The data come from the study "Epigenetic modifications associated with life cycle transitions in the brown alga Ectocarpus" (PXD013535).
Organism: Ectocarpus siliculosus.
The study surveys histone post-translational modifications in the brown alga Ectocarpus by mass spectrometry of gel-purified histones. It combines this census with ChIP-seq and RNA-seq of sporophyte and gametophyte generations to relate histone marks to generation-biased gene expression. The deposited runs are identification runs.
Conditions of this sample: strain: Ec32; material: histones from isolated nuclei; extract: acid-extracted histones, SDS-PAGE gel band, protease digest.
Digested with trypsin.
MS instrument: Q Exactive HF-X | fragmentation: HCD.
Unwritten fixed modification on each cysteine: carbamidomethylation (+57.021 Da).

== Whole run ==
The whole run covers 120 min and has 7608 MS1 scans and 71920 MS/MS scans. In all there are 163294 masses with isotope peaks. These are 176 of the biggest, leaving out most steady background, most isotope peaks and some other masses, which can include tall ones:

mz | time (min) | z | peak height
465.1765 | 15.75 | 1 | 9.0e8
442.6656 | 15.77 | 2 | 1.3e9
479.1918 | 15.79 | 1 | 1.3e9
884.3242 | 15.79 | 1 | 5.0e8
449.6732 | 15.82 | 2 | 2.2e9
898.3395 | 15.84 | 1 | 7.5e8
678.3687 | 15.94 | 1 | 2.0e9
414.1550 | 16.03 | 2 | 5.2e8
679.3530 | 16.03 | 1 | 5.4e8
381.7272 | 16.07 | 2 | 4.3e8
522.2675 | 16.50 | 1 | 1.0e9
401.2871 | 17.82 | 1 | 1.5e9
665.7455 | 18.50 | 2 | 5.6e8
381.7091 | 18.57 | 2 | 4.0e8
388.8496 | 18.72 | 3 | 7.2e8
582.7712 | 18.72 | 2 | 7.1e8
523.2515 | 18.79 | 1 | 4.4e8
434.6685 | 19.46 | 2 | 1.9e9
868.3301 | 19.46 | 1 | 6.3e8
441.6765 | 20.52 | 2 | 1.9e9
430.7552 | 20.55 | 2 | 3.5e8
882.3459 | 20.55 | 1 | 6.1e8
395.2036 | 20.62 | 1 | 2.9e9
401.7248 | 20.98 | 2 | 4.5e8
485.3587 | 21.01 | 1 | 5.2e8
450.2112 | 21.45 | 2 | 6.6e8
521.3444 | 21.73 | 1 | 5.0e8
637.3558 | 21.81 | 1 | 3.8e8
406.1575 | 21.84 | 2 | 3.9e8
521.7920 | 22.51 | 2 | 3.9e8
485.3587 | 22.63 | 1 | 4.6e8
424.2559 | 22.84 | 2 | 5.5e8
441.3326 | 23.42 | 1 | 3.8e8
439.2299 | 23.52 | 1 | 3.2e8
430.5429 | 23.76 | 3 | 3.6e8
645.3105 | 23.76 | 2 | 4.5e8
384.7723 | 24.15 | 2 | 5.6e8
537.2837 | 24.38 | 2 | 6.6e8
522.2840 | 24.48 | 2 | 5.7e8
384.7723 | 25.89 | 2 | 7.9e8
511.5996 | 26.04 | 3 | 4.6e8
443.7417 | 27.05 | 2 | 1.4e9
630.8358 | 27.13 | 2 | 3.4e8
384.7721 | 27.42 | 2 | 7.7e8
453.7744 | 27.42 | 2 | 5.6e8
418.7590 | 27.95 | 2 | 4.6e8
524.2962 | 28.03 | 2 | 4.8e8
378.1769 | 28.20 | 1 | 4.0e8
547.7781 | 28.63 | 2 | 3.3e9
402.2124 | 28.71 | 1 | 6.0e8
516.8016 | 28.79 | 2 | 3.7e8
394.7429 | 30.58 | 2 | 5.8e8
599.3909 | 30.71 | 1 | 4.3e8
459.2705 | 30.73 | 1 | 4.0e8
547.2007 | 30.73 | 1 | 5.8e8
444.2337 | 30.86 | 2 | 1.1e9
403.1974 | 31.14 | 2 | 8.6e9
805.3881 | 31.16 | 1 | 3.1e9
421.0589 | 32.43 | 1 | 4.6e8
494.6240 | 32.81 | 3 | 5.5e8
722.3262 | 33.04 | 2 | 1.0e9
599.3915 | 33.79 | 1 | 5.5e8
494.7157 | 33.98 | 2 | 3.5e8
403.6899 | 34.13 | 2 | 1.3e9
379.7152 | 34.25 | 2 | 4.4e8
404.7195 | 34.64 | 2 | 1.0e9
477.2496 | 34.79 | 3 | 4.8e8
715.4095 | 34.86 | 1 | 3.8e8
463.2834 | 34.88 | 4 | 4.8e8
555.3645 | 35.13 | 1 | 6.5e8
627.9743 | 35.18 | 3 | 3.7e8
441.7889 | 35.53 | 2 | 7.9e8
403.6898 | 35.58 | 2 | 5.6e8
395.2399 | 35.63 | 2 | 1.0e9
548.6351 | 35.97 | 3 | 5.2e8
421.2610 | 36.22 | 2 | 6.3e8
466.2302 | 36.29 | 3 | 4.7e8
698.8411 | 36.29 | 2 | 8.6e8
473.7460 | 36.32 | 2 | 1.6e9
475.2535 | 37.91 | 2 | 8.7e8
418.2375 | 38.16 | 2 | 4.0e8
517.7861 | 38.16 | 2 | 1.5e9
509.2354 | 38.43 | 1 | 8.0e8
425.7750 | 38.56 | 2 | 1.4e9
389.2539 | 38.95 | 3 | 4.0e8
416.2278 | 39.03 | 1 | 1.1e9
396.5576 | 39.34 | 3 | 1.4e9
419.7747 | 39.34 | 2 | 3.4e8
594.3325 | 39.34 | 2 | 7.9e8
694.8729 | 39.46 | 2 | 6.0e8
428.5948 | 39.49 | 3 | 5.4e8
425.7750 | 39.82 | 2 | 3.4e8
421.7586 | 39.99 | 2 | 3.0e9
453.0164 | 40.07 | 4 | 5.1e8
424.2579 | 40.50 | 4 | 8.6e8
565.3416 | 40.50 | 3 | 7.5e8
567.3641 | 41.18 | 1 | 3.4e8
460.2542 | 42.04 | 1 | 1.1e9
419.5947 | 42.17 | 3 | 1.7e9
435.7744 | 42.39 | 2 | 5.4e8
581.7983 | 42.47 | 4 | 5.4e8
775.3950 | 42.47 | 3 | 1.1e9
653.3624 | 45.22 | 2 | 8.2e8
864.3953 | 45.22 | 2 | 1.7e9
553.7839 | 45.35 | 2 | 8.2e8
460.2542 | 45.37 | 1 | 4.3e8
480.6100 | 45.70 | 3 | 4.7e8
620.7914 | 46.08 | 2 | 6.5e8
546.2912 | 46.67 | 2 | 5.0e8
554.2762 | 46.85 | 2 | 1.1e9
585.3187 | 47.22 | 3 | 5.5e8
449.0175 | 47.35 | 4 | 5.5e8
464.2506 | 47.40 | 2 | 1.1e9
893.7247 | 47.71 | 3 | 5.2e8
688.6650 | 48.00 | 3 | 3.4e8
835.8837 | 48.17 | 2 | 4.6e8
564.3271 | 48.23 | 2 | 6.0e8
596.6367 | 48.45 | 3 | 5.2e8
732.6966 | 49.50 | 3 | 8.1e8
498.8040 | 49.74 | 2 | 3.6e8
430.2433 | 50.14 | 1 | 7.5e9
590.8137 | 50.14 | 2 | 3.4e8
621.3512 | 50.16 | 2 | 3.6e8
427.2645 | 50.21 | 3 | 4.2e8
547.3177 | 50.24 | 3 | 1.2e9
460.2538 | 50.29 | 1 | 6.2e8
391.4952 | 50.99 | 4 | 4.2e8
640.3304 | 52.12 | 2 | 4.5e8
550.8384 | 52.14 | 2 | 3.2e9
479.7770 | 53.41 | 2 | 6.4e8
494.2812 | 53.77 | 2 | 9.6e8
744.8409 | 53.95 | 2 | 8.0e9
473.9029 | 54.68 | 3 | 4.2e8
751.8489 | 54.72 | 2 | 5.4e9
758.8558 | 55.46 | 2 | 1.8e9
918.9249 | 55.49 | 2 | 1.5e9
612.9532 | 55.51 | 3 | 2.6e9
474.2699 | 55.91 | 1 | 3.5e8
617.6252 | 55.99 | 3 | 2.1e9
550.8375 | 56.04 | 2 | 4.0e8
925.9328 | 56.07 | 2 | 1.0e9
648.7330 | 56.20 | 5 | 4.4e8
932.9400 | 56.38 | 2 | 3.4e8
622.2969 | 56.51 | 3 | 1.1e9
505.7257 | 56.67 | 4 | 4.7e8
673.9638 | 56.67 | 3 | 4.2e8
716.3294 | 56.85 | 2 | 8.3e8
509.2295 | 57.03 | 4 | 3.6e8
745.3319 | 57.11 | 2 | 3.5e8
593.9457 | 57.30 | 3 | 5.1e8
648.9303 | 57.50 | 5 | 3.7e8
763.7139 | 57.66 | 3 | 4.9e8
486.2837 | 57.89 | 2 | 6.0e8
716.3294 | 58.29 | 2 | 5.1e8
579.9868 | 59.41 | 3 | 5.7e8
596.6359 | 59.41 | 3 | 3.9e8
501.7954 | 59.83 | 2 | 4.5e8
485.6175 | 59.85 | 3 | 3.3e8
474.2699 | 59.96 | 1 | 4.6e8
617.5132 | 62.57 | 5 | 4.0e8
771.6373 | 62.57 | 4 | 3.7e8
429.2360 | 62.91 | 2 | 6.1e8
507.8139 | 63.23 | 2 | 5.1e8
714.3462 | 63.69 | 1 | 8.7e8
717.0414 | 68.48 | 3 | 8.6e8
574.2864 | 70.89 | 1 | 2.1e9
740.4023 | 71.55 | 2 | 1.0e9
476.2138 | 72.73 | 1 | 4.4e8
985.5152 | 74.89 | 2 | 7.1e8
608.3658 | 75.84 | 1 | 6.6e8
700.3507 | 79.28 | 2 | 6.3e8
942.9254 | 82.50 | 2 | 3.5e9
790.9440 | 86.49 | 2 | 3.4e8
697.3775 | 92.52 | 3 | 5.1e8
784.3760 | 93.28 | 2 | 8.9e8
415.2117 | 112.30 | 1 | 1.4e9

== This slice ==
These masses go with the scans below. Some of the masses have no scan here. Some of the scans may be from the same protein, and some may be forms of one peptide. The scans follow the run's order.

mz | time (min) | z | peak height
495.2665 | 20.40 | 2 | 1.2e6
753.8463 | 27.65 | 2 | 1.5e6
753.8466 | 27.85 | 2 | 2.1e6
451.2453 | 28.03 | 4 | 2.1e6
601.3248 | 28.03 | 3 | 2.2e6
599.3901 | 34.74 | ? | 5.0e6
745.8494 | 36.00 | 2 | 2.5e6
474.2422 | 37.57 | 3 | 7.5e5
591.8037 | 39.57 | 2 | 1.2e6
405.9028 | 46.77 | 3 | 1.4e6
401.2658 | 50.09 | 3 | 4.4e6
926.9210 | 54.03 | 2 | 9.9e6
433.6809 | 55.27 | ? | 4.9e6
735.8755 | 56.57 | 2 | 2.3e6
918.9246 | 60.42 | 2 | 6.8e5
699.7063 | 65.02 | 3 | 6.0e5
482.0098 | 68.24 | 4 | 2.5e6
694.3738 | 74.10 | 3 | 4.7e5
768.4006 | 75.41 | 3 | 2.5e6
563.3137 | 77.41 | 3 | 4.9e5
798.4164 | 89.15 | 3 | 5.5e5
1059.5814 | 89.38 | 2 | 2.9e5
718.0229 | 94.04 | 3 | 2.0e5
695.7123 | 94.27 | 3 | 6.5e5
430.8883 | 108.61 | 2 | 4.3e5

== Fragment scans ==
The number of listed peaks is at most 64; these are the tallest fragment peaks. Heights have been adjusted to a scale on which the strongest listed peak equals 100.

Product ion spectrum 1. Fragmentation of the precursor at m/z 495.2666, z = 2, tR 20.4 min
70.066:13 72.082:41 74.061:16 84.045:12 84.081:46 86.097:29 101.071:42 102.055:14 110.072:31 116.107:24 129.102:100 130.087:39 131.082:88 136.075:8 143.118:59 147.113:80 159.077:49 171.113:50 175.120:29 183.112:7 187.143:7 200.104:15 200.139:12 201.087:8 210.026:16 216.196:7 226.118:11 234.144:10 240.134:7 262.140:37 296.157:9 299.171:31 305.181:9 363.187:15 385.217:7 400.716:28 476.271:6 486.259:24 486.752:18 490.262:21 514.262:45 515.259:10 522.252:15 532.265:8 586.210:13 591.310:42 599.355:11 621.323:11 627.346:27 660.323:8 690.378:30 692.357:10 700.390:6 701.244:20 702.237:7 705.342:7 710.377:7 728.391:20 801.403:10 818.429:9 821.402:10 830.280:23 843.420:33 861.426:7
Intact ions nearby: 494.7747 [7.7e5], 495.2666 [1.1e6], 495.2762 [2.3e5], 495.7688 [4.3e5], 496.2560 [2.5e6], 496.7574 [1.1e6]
Candidate: RVEEITDK
ID confidence: 98%
Fragment assignments: y1 at 147.113; y2 at 262.140; y3 at 363.187; y4 at 476.271; b3 at 385.217; b4 at 514.262; b5 at 627.346; b6 at 728.391; b7 at 843.420; y1-H2O at 129.102; y1-NH3 at 130.087; b6-H2O at 710.377; a5 at 599.355; p-H2O 2+ at 486.259; p-NH3 2+ at 486.752; Imm-V at 72.082; Imm-T at 74.061; Imm-E-H2O at 84.045; Imm-K-NH3 at 84.081; Imm-L/I at 86.097; Imm-E at 102.055
Likely interfering peptide: VAQVTGGAASK (2+, m/z 494.77): b2 at 171.113; y2 at 234.144; b3 at 299.171; y3 at 305.181; y6 at 490.262; y7 at 591.310; y8 at 690.378

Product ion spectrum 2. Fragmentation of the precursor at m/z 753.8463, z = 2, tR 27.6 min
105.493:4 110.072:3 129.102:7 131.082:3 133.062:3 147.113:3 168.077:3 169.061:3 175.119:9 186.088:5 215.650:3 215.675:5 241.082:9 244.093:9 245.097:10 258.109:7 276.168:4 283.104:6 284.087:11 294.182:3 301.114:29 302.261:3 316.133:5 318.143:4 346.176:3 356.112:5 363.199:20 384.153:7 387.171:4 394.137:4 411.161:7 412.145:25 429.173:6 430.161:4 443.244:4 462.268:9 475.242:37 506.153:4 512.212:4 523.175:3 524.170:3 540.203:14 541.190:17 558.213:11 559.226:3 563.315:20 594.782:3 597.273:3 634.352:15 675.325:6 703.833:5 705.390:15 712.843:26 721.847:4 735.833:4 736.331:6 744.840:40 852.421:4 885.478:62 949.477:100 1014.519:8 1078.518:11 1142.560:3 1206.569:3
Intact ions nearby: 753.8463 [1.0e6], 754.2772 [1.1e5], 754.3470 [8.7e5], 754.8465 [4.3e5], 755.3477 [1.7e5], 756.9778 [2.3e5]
Candidate: QGDQEPM(ox)AATVSTR
ID confidence: 99%
Fragment assignments: y1 at 175.119; y2 at 276.168; y3 at 363.199; y4 at 462.268; y5 at 563.315; y6 at 634.352; y7 at 705.390; y8 at 852.421; y9 at 949.477; y9 2+ at 475.242; y10 at 1078.518; y11 at 1206.569; b2 at 186.088; b3 at 301.114; b4 at 429.173; b5 at 558.213; y3-NH3 at 346.176; y9-CH4SO at 885.478; y9-CH4SO 2+ at 443.244; y10-CH4SO at 1014.519; y11-H2O 2+ at 594.782; b2-H2O at 168.077; b2-NH3 at 169.061; b3-H2O at 283.104; b3-NH3 at 284.087; b4-H2O at 411.161; b4-NH3 at 412.145; b5-H2O at 540.203; b5-NH3 at 541.190; p-CH4SO 2+ at 721.847; p-H2O 2+ at 744.840; int(DQ) at 244.093; int(PM(ox)) at 245.097; int(QE) at 258.109; int(PM(ox)A) at 316.133; int(PM(ox)AA) at 387.171

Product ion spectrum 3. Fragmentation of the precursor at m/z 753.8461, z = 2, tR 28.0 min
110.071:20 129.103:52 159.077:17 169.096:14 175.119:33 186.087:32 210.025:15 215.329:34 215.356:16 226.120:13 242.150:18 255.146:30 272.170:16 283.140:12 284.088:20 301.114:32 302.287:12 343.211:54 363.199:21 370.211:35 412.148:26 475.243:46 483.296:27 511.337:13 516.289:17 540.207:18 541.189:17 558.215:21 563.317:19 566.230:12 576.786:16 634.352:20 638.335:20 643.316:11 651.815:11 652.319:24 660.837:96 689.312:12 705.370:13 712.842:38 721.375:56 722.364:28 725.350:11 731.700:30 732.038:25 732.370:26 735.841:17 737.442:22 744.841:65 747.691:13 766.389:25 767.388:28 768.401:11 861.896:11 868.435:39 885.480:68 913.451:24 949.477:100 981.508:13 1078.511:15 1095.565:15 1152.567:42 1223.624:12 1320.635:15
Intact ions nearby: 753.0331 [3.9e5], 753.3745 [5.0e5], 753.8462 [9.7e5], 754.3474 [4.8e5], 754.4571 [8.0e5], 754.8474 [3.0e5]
Same precursor as scan 2 and at about the same time. The peaks in common include that scan's b5, y1, y3, y5, y6, y9, y9 2+ and y10.
Candidate: QGDQEPM(ox)AATVSTR
ID confidence: 99%
Fragment assignments: y1 at 175.119; y3 at 363.199; y5 at 563.317; y6 at 634.352; y9 at 949.477; y9 2+ at 475.243; y10 at 1078.511; b2 at 186.087; b3 at 301.114; b5 at 558.215; y9-CH4SO at 885.480; b3-NH3 at 284.088; b4-NH3 at 412.148; b5-H2O at 540.207; b5-NH3 at 541.189; p-H2O 2+ at 744.841
Likely interfering peptide: ANPAGNLTESAHPAR (2+, m/z 753.38): b3 at 283.140; y3 at 343.211; y6 at 638.335; y9 at 981.508

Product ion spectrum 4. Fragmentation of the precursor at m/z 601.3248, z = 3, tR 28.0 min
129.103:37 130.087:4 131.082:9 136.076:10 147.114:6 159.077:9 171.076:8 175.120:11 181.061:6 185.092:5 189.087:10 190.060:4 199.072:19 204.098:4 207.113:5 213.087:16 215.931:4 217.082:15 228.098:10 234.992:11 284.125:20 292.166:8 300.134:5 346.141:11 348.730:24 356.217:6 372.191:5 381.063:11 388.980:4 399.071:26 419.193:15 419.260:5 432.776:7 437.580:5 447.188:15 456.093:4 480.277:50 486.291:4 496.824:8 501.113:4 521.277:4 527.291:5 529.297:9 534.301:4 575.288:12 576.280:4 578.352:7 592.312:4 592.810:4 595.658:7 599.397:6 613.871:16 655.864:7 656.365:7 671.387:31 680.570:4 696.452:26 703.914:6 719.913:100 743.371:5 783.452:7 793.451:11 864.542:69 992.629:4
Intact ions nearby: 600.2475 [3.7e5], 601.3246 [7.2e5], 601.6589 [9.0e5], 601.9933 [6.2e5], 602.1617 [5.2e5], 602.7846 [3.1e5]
Candidate: ESFPDAYKPAPAKRPK
ID confidence: 99%
Fragment assignments: y1 at 147.114; y5 at 599.397; y6 at 696.452; y6 2+ at 348.730; y8 at 864.542; y8 2+ at 432.776; y9 at 992.629; y9 2+ at 496.824; y10 2+ at 578.352; y11 2+ at 613.871; y12 2+ at 671.387; y13 2+ at 719.913; y13 3+ at 480.277; y14 2+ at 793.451; y14 3+ at 529.297; b2 at 217.082; y1-H2O at 129.103; y1-NH3 at 130.087; b2-H2O at 199.072; b3-H2O at 346.141; a2 at 189.087; p-NH3 3+ at 595.658; int(PD-CO) at 185.092; int(PD) at 213.087; int(PDA) at 284.125; int(YK) at 292.166; int(SFPD) at 447.188; Imm-Y at 136.076

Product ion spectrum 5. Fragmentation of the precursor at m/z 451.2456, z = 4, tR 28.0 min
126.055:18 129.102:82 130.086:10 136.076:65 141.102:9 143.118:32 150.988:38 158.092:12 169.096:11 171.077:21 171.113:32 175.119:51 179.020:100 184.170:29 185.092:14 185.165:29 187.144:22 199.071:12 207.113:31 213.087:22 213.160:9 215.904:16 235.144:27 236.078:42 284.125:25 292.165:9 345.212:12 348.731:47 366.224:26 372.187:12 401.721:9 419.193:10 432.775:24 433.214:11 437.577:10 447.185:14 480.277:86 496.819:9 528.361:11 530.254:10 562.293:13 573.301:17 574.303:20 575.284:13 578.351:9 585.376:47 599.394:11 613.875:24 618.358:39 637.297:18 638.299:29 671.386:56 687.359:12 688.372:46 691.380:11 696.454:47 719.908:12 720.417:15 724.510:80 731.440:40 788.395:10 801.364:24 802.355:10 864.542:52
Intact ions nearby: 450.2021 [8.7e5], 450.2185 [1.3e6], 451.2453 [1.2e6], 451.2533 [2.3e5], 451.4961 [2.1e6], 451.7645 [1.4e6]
Same neutral mass as scan 4, at another charge and at about the same time. Shared peaks include that scan's y8, y8 2+, y9 2+, y10 2+, y11 2+, y12 2+, y13 2+ and y13 3+.
Candidate: ESFPDAYKPAPAKRPK
ID confidence: 99%
Fragment assignments: y4 at 528.361; y5 at 599.394; y6 at 696.454; y6 2+ at 348.731; y8 at 864.542; y8 2+ at 432.775; y9 2+ at 496.819; y10 2+ at 578.351; y11 2+ at 613.875; y12 2+ at 671.386; y13 2+ at 719.908; y13 3+ at 480.277; y1-H2O at 129.102; y1-NH3 at 130.086; b2-H2O at 199.071; int(PDA) at 284.125; int(SFPD) at 447.185; int(PDAYK) at 575.284; Imm-Y at 136.076

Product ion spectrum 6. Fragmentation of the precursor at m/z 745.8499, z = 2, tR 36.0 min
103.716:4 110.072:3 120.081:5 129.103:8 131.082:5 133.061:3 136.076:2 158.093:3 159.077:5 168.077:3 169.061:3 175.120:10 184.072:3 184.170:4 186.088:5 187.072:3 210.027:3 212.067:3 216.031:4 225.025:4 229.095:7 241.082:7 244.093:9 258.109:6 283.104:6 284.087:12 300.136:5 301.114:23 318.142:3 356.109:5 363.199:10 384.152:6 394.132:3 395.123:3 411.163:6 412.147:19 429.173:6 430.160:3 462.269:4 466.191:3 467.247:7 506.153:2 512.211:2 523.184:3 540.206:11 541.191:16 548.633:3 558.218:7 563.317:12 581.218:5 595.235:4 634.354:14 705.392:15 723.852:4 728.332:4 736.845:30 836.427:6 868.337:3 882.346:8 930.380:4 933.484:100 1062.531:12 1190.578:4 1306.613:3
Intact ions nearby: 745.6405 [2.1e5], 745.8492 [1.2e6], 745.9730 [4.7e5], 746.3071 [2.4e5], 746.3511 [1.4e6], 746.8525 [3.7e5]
Compared with scan 3, the neutral mass is about 15.99 Da lighter. Shared peaks include that scan's b2, b3, b5, y1, y3, y5 and y6. Moved by the same mass, divided by the ion's charge: that scan's y9 to 933.484, y9 2+ to 467.247, y10 to 1062.531.
Candidate: QGDQEPMAATVSTR
ID confidence: 99%
Fragment assignments: y1 at 175.120; y3 at 363.199; y4 at 462.269; y5 at 563.317; y6 at 634.354; y7 at 705.392; y8 at 836.427; y9 at 933.484; y9 2+ at 467.247; y10 at 1062.531; y11 at 1190.578; b2 at 186.088; b3 at 301.114; b4 at 429.173; b5 at 558.218; b2-H2O at 168.077; b2-NH3 at 169.061; b3-H2O at 283.104; b3-NH3 at 284.087; b4-H2O at 411.163; b4-NH3 at 412.147; b5-H2O at 540.206; b5-NH3 at 541.191; a2 at 158.093; p-H2O 2+ at 736.845; int(DQ) at 244.093; int(QE) at 258.109; int(PMA) at 300.136; int(GDQE) at 430.160

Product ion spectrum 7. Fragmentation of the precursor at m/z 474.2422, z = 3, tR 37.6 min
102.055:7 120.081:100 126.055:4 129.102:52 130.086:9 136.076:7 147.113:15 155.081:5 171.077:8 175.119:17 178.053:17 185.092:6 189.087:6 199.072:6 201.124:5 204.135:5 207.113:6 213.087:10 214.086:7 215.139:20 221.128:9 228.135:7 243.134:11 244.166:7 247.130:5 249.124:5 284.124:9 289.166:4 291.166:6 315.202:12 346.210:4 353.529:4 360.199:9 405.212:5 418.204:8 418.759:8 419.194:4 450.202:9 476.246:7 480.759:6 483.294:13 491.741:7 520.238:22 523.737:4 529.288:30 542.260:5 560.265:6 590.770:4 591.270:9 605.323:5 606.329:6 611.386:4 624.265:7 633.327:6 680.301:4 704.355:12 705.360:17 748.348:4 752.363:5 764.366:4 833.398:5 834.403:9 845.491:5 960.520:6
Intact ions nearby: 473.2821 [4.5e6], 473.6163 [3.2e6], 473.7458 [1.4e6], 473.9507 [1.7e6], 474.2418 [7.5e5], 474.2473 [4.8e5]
Compared with scan 4, this peptide measures about 381.25 Da lighter. The peaks in common include that scan's y1. Shifted by that mass, divided by the ion's charge: that scan's y6 to 315.202 (y3 here), y8 to 483.294 (y5 here), y9 to 611.386 (y6 here), y12 2+ to 480.759 (y9 2+ here), y13 2+ to 529.288 (y10 2+ here).
Candidate: ESFPDAYKPAPAK
ID confidence: 99%
Fragment assignments: y1 at 147.113; y3 at 315.202; y5 at 483.294; y6 at 611.386; y8 at 845.491; y9 at 960.520; y9 2+ at 480.759; y10 2+ at 529.288; y1-H2O at 129.102; y1-NH3 at 130.086; y2-NH3 at 201.124; b2-H2O at 199.072; a1 at 102.055; a2 at 189.087; int(PDA) at 284.124; Imm-F at 120.081; Imm-Y at 136.076
Likely interfering peptide: KFEDIDTFM(ox)KGM(ox)ESGK (4+, m/z 474.47): y2 at 204.135; y3 at 291.166; b3 at 405.212; b4 at 520.238; y6 at 624.265; b5 at 633.327; b6 at 748.348; y7 at 752.363

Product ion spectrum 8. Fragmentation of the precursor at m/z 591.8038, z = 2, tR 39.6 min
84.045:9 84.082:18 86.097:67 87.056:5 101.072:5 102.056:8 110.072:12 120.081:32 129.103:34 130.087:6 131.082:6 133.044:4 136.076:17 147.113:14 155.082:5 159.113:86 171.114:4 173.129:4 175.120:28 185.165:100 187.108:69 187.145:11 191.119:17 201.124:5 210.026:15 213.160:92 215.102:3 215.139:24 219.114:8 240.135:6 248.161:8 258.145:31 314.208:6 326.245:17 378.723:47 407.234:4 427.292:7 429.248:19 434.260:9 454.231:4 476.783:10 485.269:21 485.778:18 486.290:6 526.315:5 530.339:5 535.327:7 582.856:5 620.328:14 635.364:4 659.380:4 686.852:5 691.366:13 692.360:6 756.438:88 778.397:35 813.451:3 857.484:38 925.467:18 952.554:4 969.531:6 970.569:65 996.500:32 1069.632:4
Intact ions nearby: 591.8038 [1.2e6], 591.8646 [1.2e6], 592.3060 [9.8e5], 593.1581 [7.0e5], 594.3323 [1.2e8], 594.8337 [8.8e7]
Candidate: SVAFSAGESVTK
ID confidence: 99%
Fragment assignments: y1 at 147.113; y2 at 248.161; y4 at 434.260; y6 at 620.328; y7 at 691.366; y8 at 778.397; y9 at 925.467; y10 at 996.500; b2 at 187.108; b3 at 258.145; y1-H2O at 129.103; y1-NH3 at 130.087; y9-H2O 2+ at 454.231; b3-H2O at 240.135; a2 at 159.113; Imm-E-H2O at 84.045; Imm-K-NH3 at 84.082; Imm-E at 102.056; Imm-F at 120.081

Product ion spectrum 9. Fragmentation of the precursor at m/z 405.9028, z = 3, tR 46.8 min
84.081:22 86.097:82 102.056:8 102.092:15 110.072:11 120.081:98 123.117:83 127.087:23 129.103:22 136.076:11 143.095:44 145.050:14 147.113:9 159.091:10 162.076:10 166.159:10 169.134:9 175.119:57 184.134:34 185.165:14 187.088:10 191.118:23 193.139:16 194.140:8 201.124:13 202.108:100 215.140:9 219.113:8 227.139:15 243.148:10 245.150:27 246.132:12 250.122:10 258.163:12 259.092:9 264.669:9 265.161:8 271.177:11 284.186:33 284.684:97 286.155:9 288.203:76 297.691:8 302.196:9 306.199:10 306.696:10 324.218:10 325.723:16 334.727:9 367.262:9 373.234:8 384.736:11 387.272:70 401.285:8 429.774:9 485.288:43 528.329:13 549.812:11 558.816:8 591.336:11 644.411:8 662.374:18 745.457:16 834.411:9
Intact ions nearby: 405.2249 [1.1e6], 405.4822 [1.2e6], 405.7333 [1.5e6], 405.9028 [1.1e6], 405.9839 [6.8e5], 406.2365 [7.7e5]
Candidate: VEEITDKLLR
ID confidence: 99%
Fragment assignments: y1 at 175.119; y2 at 288.203; y3 at 401.285; y5 at 644.411; y6 at 745.457; y6 2+ at 373.234; y7 2+ at 429.774; y9 2+ at 558.816; y2-NH3 at 271.177; y8-H2O 2+ at 485.288; y9-H2O 2+ at 549.812; a2 at 201.124; Imm-K-NH3 at 84.081; Imm-L/I at 86.097; Imm-E at 102.056

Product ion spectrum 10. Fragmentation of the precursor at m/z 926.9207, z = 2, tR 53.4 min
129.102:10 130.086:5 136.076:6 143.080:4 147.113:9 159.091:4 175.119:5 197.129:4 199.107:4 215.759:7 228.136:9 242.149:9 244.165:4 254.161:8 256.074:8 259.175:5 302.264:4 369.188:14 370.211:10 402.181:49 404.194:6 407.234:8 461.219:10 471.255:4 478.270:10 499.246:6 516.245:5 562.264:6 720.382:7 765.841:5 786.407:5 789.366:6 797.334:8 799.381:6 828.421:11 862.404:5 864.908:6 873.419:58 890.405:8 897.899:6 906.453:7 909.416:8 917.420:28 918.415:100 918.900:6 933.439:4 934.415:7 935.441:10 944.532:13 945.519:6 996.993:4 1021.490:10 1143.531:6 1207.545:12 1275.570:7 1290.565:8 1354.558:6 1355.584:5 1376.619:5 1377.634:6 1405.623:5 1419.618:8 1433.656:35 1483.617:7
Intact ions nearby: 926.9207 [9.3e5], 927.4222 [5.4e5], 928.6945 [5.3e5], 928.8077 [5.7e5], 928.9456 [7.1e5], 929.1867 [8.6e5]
Candidate: AAVQEM(ox)GEDADELAM(ox)LK
ID confidence: 99%
Fragment assignments: y1 at 147.113; y3 at 407.234; y4 at 478.270; y6 at 720.382; y8 at 906.453; y9 at 1021.490; y11 at 1207.545; y13 at 1483.617; b2 at 143.080; b3 at 242.149; b4 at 370.211; b5 at 499.246; y1-H2O at 129.102; y1-NH3 at 130.086; y13-CH4SO at 1419.618; y14-H2O 2+ at 797.334; a5 at 471.255; p-NH3 2+ at 918.415

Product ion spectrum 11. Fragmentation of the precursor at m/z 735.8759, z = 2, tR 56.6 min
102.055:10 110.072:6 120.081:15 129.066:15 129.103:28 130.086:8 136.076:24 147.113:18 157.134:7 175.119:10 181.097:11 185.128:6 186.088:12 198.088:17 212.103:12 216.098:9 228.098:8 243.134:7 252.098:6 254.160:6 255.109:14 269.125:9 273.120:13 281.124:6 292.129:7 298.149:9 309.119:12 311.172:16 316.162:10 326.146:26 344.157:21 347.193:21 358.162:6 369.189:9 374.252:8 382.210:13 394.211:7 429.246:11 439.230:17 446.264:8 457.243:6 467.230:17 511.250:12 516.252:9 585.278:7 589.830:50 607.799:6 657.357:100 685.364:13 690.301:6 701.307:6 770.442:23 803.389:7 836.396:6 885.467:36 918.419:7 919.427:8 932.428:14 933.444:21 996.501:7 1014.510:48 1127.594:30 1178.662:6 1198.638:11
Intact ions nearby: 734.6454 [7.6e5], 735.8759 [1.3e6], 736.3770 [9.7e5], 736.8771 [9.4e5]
Candidate: GAGSALEDIPNVAEK
ID confidence: 99%
Fragment assignments: y1 at 147.113; y3 at 347.193; y4 at 446.264; y6 at 657.357; y7 at 770.442; y8 at 885.467; y9 at 1014.510; y10 at 1127.594; y11 at 1198.638; b2 at 129.066; b3 at 186.088; b4 at 273.120; b5 at 344.157; b6 at 457.243; b8 at 701.307; y1-H2O at 129.103; y1-NH3 at 130.086; y9-H2O at 996.501; b4-H2O at 255.109; b5-H2O at 326.146; b6-H2O at 439.230; a5 at 316.162; a6 at 429.246; int(AL-CO) at 157.134; int(AL) at 185.128; int(AGS-H2O) at 198.088; int(PN) at 212.103; int(AGS) at 216.098; int(LE) at 243.134; int(PNV) at 311.172; int(LED) at 358.162; int(PNVA) at 382.210; int(PNVAE) at 511.250; Imm-E at 102.055

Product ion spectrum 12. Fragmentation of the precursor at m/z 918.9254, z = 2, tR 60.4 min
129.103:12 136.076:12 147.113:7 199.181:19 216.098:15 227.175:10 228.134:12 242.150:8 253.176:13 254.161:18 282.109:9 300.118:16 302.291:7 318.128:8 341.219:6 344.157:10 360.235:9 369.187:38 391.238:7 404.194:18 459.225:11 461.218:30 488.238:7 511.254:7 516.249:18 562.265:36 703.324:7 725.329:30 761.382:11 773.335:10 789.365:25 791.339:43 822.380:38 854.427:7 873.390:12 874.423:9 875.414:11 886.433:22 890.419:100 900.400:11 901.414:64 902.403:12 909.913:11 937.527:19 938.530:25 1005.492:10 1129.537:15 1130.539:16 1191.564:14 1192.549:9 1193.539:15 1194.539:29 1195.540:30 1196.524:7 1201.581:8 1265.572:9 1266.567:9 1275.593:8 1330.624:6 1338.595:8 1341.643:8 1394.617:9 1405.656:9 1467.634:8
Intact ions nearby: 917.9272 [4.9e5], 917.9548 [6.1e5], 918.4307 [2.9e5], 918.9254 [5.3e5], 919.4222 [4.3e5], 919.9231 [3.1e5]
Relative to scan 10, this peptide measures about 15.99 Da lighter. The peaks in common include scan 10's b3 and y1. Shifted by that mass: scan 10's y3 to 391.238, y9 to 1005.492, y11 to 1191.564, y13 to 1467.634.
Candidate: AAVQEM(ox)GEDADELAMLK
ID confidence: 90%
Fragment assignments: y1 at 147.113; y3 at 391.238; y9 at 1005.492; y11 at 1191.564; y12 at 1338.595; y13 at 1467.634; b3 at 242.150; y1-H2O at 129.103; p-H2O 2+ at 909.913

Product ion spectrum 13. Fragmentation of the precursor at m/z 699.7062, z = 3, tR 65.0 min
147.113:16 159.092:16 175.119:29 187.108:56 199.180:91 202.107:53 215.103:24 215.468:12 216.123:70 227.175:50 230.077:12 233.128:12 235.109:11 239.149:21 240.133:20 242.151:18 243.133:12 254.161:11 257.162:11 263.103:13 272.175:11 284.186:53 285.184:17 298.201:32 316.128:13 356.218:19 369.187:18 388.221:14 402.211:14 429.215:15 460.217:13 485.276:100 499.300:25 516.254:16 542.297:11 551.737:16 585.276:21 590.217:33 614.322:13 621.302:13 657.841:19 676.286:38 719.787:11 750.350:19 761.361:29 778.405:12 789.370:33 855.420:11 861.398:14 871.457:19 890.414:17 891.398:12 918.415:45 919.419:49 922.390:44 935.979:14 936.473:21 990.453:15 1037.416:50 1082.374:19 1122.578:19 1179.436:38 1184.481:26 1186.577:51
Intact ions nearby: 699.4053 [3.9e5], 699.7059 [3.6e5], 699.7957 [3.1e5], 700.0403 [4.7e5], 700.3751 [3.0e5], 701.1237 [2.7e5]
Candidate: LLEWLQKPVASAM(ox)EPPGSK
ID confidence: 99%
Fragment assignments: y1 at 147.113; y4 at 388.221; y5 at 485.276; y6 at 614.322; y7 at 761.361; y9 at 919.419; y9 2+ at 460.217; y10 at 990.453; y12 at 1186.577; y13 2+ at 657.841; y15 2+ at 778.405; y16 2+ at 871.457; y17 2+ at 935.979; b2 at 227.175; b3 at 356.218; b4 at 542.297; y9-CH4SO at 855.420; y12-CH4SO at 1122.578; y12-NH3 2+ at 585.276; a2 at 199.180; int(LEW) at 429.215; Imm-W at 159.092; y17 2+ isotope at 936.473

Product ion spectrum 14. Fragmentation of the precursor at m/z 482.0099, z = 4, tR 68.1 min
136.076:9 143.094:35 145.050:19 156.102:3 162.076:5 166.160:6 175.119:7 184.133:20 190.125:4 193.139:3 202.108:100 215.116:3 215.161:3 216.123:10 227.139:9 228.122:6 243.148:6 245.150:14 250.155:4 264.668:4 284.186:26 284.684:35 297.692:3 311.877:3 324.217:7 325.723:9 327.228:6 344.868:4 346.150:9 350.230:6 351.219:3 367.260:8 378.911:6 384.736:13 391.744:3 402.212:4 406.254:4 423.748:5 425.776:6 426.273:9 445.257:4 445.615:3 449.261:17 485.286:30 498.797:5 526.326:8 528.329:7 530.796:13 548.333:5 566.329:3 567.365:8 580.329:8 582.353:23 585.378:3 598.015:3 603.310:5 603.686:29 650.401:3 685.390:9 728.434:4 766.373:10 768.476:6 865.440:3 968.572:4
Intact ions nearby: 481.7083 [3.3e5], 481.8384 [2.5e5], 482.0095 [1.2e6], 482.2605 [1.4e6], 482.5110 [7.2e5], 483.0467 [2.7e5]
Candidate: unassigned

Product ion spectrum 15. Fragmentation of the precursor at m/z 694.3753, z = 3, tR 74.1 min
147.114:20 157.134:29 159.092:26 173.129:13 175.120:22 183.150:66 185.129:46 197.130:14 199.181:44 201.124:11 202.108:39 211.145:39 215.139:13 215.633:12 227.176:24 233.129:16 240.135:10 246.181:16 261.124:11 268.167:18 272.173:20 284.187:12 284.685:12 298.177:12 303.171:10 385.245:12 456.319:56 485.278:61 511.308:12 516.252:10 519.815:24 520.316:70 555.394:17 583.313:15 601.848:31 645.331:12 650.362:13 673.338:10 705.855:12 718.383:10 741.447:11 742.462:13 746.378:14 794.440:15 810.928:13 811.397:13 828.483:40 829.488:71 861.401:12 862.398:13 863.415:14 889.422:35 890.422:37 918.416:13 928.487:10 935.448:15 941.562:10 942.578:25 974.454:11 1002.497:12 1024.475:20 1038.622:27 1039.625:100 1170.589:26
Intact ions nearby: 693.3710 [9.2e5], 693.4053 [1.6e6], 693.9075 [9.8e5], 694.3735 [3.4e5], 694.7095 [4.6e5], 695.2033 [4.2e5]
Relative to scan 13, the neutral mass is about 15.99 Da lighter. Recurring here: scan 13's b2, y1 and y5. Moved by the same mass: that scan's y10 to 974.454, y12 to 1170.589.
Candidate: LLEWLQKPVASAMEPPGSK
ID confidence: 90%
Fragment assignments: y1 at 147.114; y5 at 485.278; y10 at 974.454; y12 at 1170.589; b2 at 227.176; a2 at 199.181; Imm-W at 159.092

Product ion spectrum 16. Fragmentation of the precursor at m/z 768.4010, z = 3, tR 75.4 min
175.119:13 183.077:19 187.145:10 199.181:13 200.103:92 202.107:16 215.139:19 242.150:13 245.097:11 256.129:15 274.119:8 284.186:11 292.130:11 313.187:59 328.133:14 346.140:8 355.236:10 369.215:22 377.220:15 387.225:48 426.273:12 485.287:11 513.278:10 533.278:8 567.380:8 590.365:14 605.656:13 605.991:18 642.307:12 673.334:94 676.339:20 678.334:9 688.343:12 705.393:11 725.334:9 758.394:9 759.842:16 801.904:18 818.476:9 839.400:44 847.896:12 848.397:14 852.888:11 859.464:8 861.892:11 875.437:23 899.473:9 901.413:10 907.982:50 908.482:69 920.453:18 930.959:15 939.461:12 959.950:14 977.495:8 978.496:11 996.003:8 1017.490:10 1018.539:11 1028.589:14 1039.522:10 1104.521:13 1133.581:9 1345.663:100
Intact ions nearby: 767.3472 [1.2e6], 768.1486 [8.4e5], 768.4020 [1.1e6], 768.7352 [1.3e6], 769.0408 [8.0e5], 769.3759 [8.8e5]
Candidate: AQLLQFSGIPDDEALDKVTSR
ID confidence: 99%
Fragment assignments: y1 at 175.119; y5 at 590.365; y6 at 705.393; y7 at 818.476; y10 at 1133.581; y12 at 1345.663; y12 2+ at 673.334; y14 2+ at 758.394; y15 2+ at 801.904; y16 2+ at 875.437; y17 2+ at 939.461; y18 2+ at 996.003; b2 at 200.103; b3 at 313.187; b4 at 426.273; y17-NH3 2+ at 930.959; b2-NH3 at 183.077; int(QL) at 242.150; int(FSG-H2O) at 274.119; int(FSG) at 292.130; int(QLL) at 355.236

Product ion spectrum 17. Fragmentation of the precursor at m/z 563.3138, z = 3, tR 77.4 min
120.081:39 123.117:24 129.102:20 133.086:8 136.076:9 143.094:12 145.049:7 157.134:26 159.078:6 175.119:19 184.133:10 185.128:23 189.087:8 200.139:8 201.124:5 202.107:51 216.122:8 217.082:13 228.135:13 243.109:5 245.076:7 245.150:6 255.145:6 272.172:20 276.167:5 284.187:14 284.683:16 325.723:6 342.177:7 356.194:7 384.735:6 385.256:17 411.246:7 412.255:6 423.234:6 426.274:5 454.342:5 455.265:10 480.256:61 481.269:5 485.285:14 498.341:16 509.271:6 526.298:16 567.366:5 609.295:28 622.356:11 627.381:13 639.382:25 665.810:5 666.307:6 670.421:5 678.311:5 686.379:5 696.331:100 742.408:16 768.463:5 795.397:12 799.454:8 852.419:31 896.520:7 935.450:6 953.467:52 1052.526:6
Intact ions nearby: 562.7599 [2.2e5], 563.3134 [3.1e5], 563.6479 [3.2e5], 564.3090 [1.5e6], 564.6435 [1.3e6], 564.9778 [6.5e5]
Candidate: KVLITDEFDELLPR
ID confidence: 99%
Fragment assignments: y1 at 175.119; y2 at 272.172; y3 at 385.256; y4 at 498.341; y5 at 627.381; y6 at 742.408; b4 at 454.342; b6 at 670.421; b7 at 799.454; y2-NH3 at 255.145; y10-NH3 2+ at 609.295; Imm-F at 120.081

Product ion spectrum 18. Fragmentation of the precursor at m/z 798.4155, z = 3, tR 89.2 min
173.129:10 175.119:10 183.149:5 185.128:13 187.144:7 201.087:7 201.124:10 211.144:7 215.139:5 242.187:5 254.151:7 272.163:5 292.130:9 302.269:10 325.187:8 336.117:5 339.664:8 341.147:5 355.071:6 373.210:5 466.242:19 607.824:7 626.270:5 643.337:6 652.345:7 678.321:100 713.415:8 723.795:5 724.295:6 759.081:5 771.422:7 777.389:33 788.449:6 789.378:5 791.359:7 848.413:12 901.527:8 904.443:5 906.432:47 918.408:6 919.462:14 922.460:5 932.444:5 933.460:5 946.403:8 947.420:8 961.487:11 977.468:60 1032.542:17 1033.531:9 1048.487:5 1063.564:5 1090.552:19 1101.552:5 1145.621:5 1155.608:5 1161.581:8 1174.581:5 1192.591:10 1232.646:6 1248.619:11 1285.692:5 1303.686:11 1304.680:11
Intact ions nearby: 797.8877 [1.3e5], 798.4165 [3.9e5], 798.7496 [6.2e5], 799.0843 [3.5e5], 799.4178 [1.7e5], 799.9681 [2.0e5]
Candidate: LKYGDAEALALSALAEVPDQYR
ID confidence: 99%
Fragment assignments: y1 at 175.119; y3 at 466.242; y5 at 678.321; y5 2+ at 339.664; y7 at 906.432; y8 at 977.468; y9 at 1090.552; y10 at 1161.581; y11 at 1248.619; b2 at 242.187; b8 at 848.413; b9 at 961.487; b10 at 1032.542; b11 at 1145.621; b12 at 1232.646; b13 at 1303.686; b13 2+ at 652.345; b12-H2O 2+ at 607.824; b13-H2O at 1285.692; b13-H2O 2+ at 643.337; b21-NH3 2+ at 1101.552; int(LS-CO) at 173.129; int(AL) at 185.128; int(AE) at 201.087; int(LS) at 201.124; int(QY) at 292.130; int(YGD) at 336.117; int(PDQ) at 341.147; b13 isotope at 1304.680

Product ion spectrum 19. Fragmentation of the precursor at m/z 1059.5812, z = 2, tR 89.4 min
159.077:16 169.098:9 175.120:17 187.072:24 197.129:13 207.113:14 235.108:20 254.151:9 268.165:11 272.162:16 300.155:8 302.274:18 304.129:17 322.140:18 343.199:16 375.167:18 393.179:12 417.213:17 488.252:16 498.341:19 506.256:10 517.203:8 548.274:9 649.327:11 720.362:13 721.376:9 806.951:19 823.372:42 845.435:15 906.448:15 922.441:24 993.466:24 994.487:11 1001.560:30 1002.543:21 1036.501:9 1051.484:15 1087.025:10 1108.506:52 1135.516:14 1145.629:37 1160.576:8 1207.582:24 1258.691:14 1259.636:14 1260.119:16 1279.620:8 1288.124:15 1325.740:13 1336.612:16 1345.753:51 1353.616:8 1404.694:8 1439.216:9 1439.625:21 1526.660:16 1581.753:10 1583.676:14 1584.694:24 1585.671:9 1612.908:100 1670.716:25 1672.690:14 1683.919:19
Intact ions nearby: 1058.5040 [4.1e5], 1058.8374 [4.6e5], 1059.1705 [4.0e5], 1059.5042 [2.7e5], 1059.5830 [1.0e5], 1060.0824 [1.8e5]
Candidate: YASIAPAVSLSGPTSFAPLIR
ID confidence: 99%
Fragment assignments: y1 at 175.120; y4 at 498.341; y9 at 1001.560; y11 at 1145.629; y12 at 1258.691; y13 at 1345.753; y16 at 1612.908; y16 2+ at 806.951; y17 at 1683.919; b2 at 235.108; b3 at 322.140; b5 at 506.256; b3-H2O at 304.129; b4-H2O at 417.213; b5-H2O at 488.252; a2 at 207.113; int(ASI-H2O) at 254.151; int(PAV) at 268.165; int(ASI) at 272.162; int(ASIA) at 343.199

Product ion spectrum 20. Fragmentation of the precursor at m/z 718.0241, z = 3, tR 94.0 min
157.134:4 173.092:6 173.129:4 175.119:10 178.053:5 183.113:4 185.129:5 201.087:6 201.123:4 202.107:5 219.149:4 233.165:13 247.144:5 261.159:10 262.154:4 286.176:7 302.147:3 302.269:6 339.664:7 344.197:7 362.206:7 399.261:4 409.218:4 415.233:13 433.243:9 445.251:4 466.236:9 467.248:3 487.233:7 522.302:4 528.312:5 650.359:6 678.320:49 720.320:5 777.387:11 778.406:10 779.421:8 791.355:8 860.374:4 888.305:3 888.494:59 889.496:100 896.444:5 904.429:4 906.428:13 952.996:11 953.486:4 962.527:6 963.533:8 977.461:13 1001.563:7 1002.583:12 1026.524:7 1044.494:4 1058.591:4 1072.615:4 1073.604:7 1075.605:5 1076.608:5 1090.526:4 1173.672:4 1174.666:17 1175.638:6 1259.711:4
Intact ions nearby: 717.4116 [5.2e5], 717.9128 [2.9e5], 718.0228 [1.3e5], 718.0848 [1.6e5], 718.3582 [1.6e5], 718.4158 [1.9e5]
Compared with scan 18, this peptide measures about 241.17 Da lighter. Shared peaks include that scan's y1, y3, y5, y5 2+, y7 and y8. Shifted by that mass: scan 18's b9 to 720.320 (b7 here), b10 to 791.355 (b8 here), b11 to 904.429 (b9 here).
Candidate: YGDAEALALSALAEVPDQYR
ID confidence: 90%
Fragment assignments: y1 at 175.119; y3 at 466.236; y5 at 678.320; y5 2+ at 339.664; y6 at 777.387; y7 at 906.428; y8 at 977.461; b7 at 720.320; b8 at 791.355; b9 at 904.429; b11-H2O at 1044.494
Likely interfering peptide: VTDIVHPVTILALQQIFSR (3+, m/z 717.42): b2 at 201.123; y3 at 409.218; y4 at 522.302; y5 at 650.359; b9 at 962.527; b10 at 1075.605

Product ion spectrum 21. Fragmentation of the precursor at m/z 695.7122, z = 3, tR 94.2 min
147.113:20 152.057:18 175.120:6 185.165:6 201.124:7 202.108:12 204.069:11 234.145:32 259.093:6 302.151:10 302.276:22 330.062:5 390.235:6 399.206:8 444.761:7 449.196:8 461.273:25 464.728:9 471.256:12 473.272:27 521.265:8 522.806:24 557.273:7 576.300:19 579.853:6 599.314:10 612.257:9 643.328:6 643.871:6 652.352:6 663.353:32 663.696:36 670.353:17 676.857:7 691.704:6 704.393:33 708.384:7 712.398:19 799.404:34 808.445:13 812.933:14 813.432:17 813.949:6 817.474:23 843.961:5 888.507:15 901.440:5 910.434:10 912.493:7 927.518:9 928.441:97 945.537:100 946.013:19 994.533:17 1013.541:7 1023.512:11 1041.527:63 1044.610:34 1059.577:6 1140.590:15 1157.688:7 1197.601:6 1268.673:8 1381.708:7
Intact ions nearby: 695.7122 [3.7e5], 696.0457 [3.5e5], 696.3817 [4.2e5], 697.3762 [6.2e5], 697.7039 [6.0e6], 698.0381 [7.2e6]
Candidate: PPGFASLEELVGALKDAGVSK
ID confidence: 99%
Fragment assignments: y1 at 147.113; y2 at 234.145; y4 at 390.235; y5 at 461.273; y6 at 576.300; y7 at 704.393; y8 at 817.474; y9 at 888.507; y9 2+ at 444.761; y10 at 945.537; y10 2+ at 473.272; y11 at 1044.610; y11 2+ at 522.806; y12 at 1157.688; y13 2+ at 643.871; y14 2+ at 708.384; y16 2+ at 808.445; y17 2+ at 843.961; y19 2+ at 946.013; y20 2+ at 994.533; b4 at 399.206; b6 at 557.273; b7 at 670.353; b8 at 799.404; b9 at 928.441; b10 at 1041.527; b11 at 1140.590; b12 at 1197.601; b16 2+ at 812.933; y10-H2O at 927.518; b7-H2O at 652.352; b9-H2O at 910.434; b10-H2O at 1023.512; int(SL) at 201.124; int(EE) at 259.093; int(PGF) at 302.151; b16 2+ isotope at 813.432

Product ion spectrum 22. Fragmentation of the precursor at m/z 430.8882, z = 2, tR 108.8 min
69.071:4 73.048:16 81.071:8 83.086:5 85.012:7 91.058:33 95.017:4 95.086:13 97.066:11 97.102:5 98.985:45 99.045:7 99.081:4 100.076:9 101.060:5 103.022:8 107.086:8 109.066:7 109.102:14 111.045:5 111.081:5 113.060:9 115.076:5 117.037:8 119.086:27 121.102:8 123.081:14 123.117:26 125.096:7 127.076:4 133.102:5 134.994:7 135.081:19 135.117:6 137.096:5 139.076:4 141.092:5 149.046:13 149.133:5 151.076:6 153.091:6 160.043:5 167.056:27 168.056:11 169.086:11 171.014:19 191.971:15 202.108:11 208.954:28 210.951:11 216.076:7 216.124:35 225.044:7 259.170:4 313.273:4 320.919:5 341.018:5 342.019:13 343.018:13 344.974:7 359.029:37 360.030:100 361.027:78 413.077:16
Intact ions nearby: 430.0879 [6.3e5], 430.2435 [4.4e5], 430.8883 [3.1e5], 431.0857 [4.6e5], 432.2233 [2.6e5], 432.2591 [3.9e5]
Candidate: no peptide assigned

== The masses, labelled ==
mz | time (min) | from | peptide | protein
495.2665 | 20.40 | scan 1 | RVEEITDK | Uncharacterized protein (D7FLT0)
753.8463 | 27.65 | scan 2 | QGDQEPM(ox)AATVSTR | Uncharacterized protein (D7FLT0)
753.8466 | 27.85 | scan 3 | QGDQEPM(ox)AATVSTR | Uncharacterized protein (D7FLT0)
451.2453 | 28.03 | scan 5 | ESFPDAYKPAPAKRPK | Uncharacterized protein (D7FLT0)
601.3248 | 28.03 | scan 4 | ESFPDAYKPAPAKRPK | Uncharacterized protein (D7FLT0)
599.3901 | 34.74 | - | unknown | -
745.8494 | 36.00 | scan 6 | QGDQEPMAATVSTR | Uncharacterized protein (D7FLT0)
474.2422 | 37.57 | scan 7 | ESFPDAYKPAPAK | Uncharacterized protein (D7FLT0)
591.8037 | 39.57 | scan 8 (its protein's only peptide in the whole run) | SVAFSAGESVTK | DUF2423 domain-containing protein (D7G0M3) (rests on one peptide)
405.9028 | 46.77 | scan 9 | VEEITDKLLR | Uncharacterized protein (D7FLT0)
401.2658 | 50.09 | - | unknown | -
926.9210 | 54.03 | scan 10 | AAVQEM(ox)GEDADELAM(ox)LK | Uncharacterized protein (D7FLT0)
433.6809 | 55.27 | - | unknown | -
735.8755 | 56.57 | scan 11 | GAGSALEDIPNVAEK | Uncharacterized protein (D7FZN4)
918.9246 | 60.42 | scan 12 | AAVQEM(ox)GEDADELAMLK | Uncharacterized protein (D7FLT0)
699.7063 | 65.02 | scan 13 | LLEWLQKPVASAM(ox)EPPGSK | Uncharacterized protein (D7FZN4)
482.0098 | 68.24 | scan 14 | unknown | -
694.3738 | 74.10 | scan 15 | LLEWLQKPVASAMEPPGSK | Uncharacterized protein (D7FZN4)
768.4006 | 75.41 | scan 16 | AQLLQFSGIPDDEALDKVTSR | Uncharacterized protein (D7FZN4)
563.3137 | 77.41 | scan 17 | KVLITDEFDELLPR | Hsp
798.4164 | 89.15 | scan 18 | LKYGDAEALALSALAEVPDQYR | U-box domain-containing protein (D7FQB4)
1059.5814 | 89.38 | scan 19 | YASIAPAVSLSGPTSFAPLIR | U-box domain-containing protein (D7FQB4)
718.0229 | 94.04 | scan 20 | YGDAEALALSALAEVPDQYR | U-box domain-containing protein (D7FQB4)
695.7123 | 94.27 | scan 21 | PPGFASLEELVGALKDAGVSK | U-box domain-containing protein (D7FQB4)
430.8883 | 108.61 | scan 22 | unknown | -

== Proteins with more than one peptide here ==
- Scans 1, 2, 3, 4, 5, 6, 7, 9, 10 and 12: 6 peptides of Uncharacterized protein (Esi_0161_0016, D7FLT0). These scans cover residues 34-47 and 59-102 of its 172 residues.
- Scans 11, 13, 15 and 16: 3 peptides of Uncharacterized protein (Esi_0380_0002, D7FZN4). These scans cover residues 268-282, 312-332 and 374-392 of its 412 residues.
- Scans 18, 19, 20 and 21: 4 peptides of U-box domain-containing protein (Esi_0002_0265, D7FQB4). These scans cover residues 74-94, 186-206 and 285-306 of its 440 residues.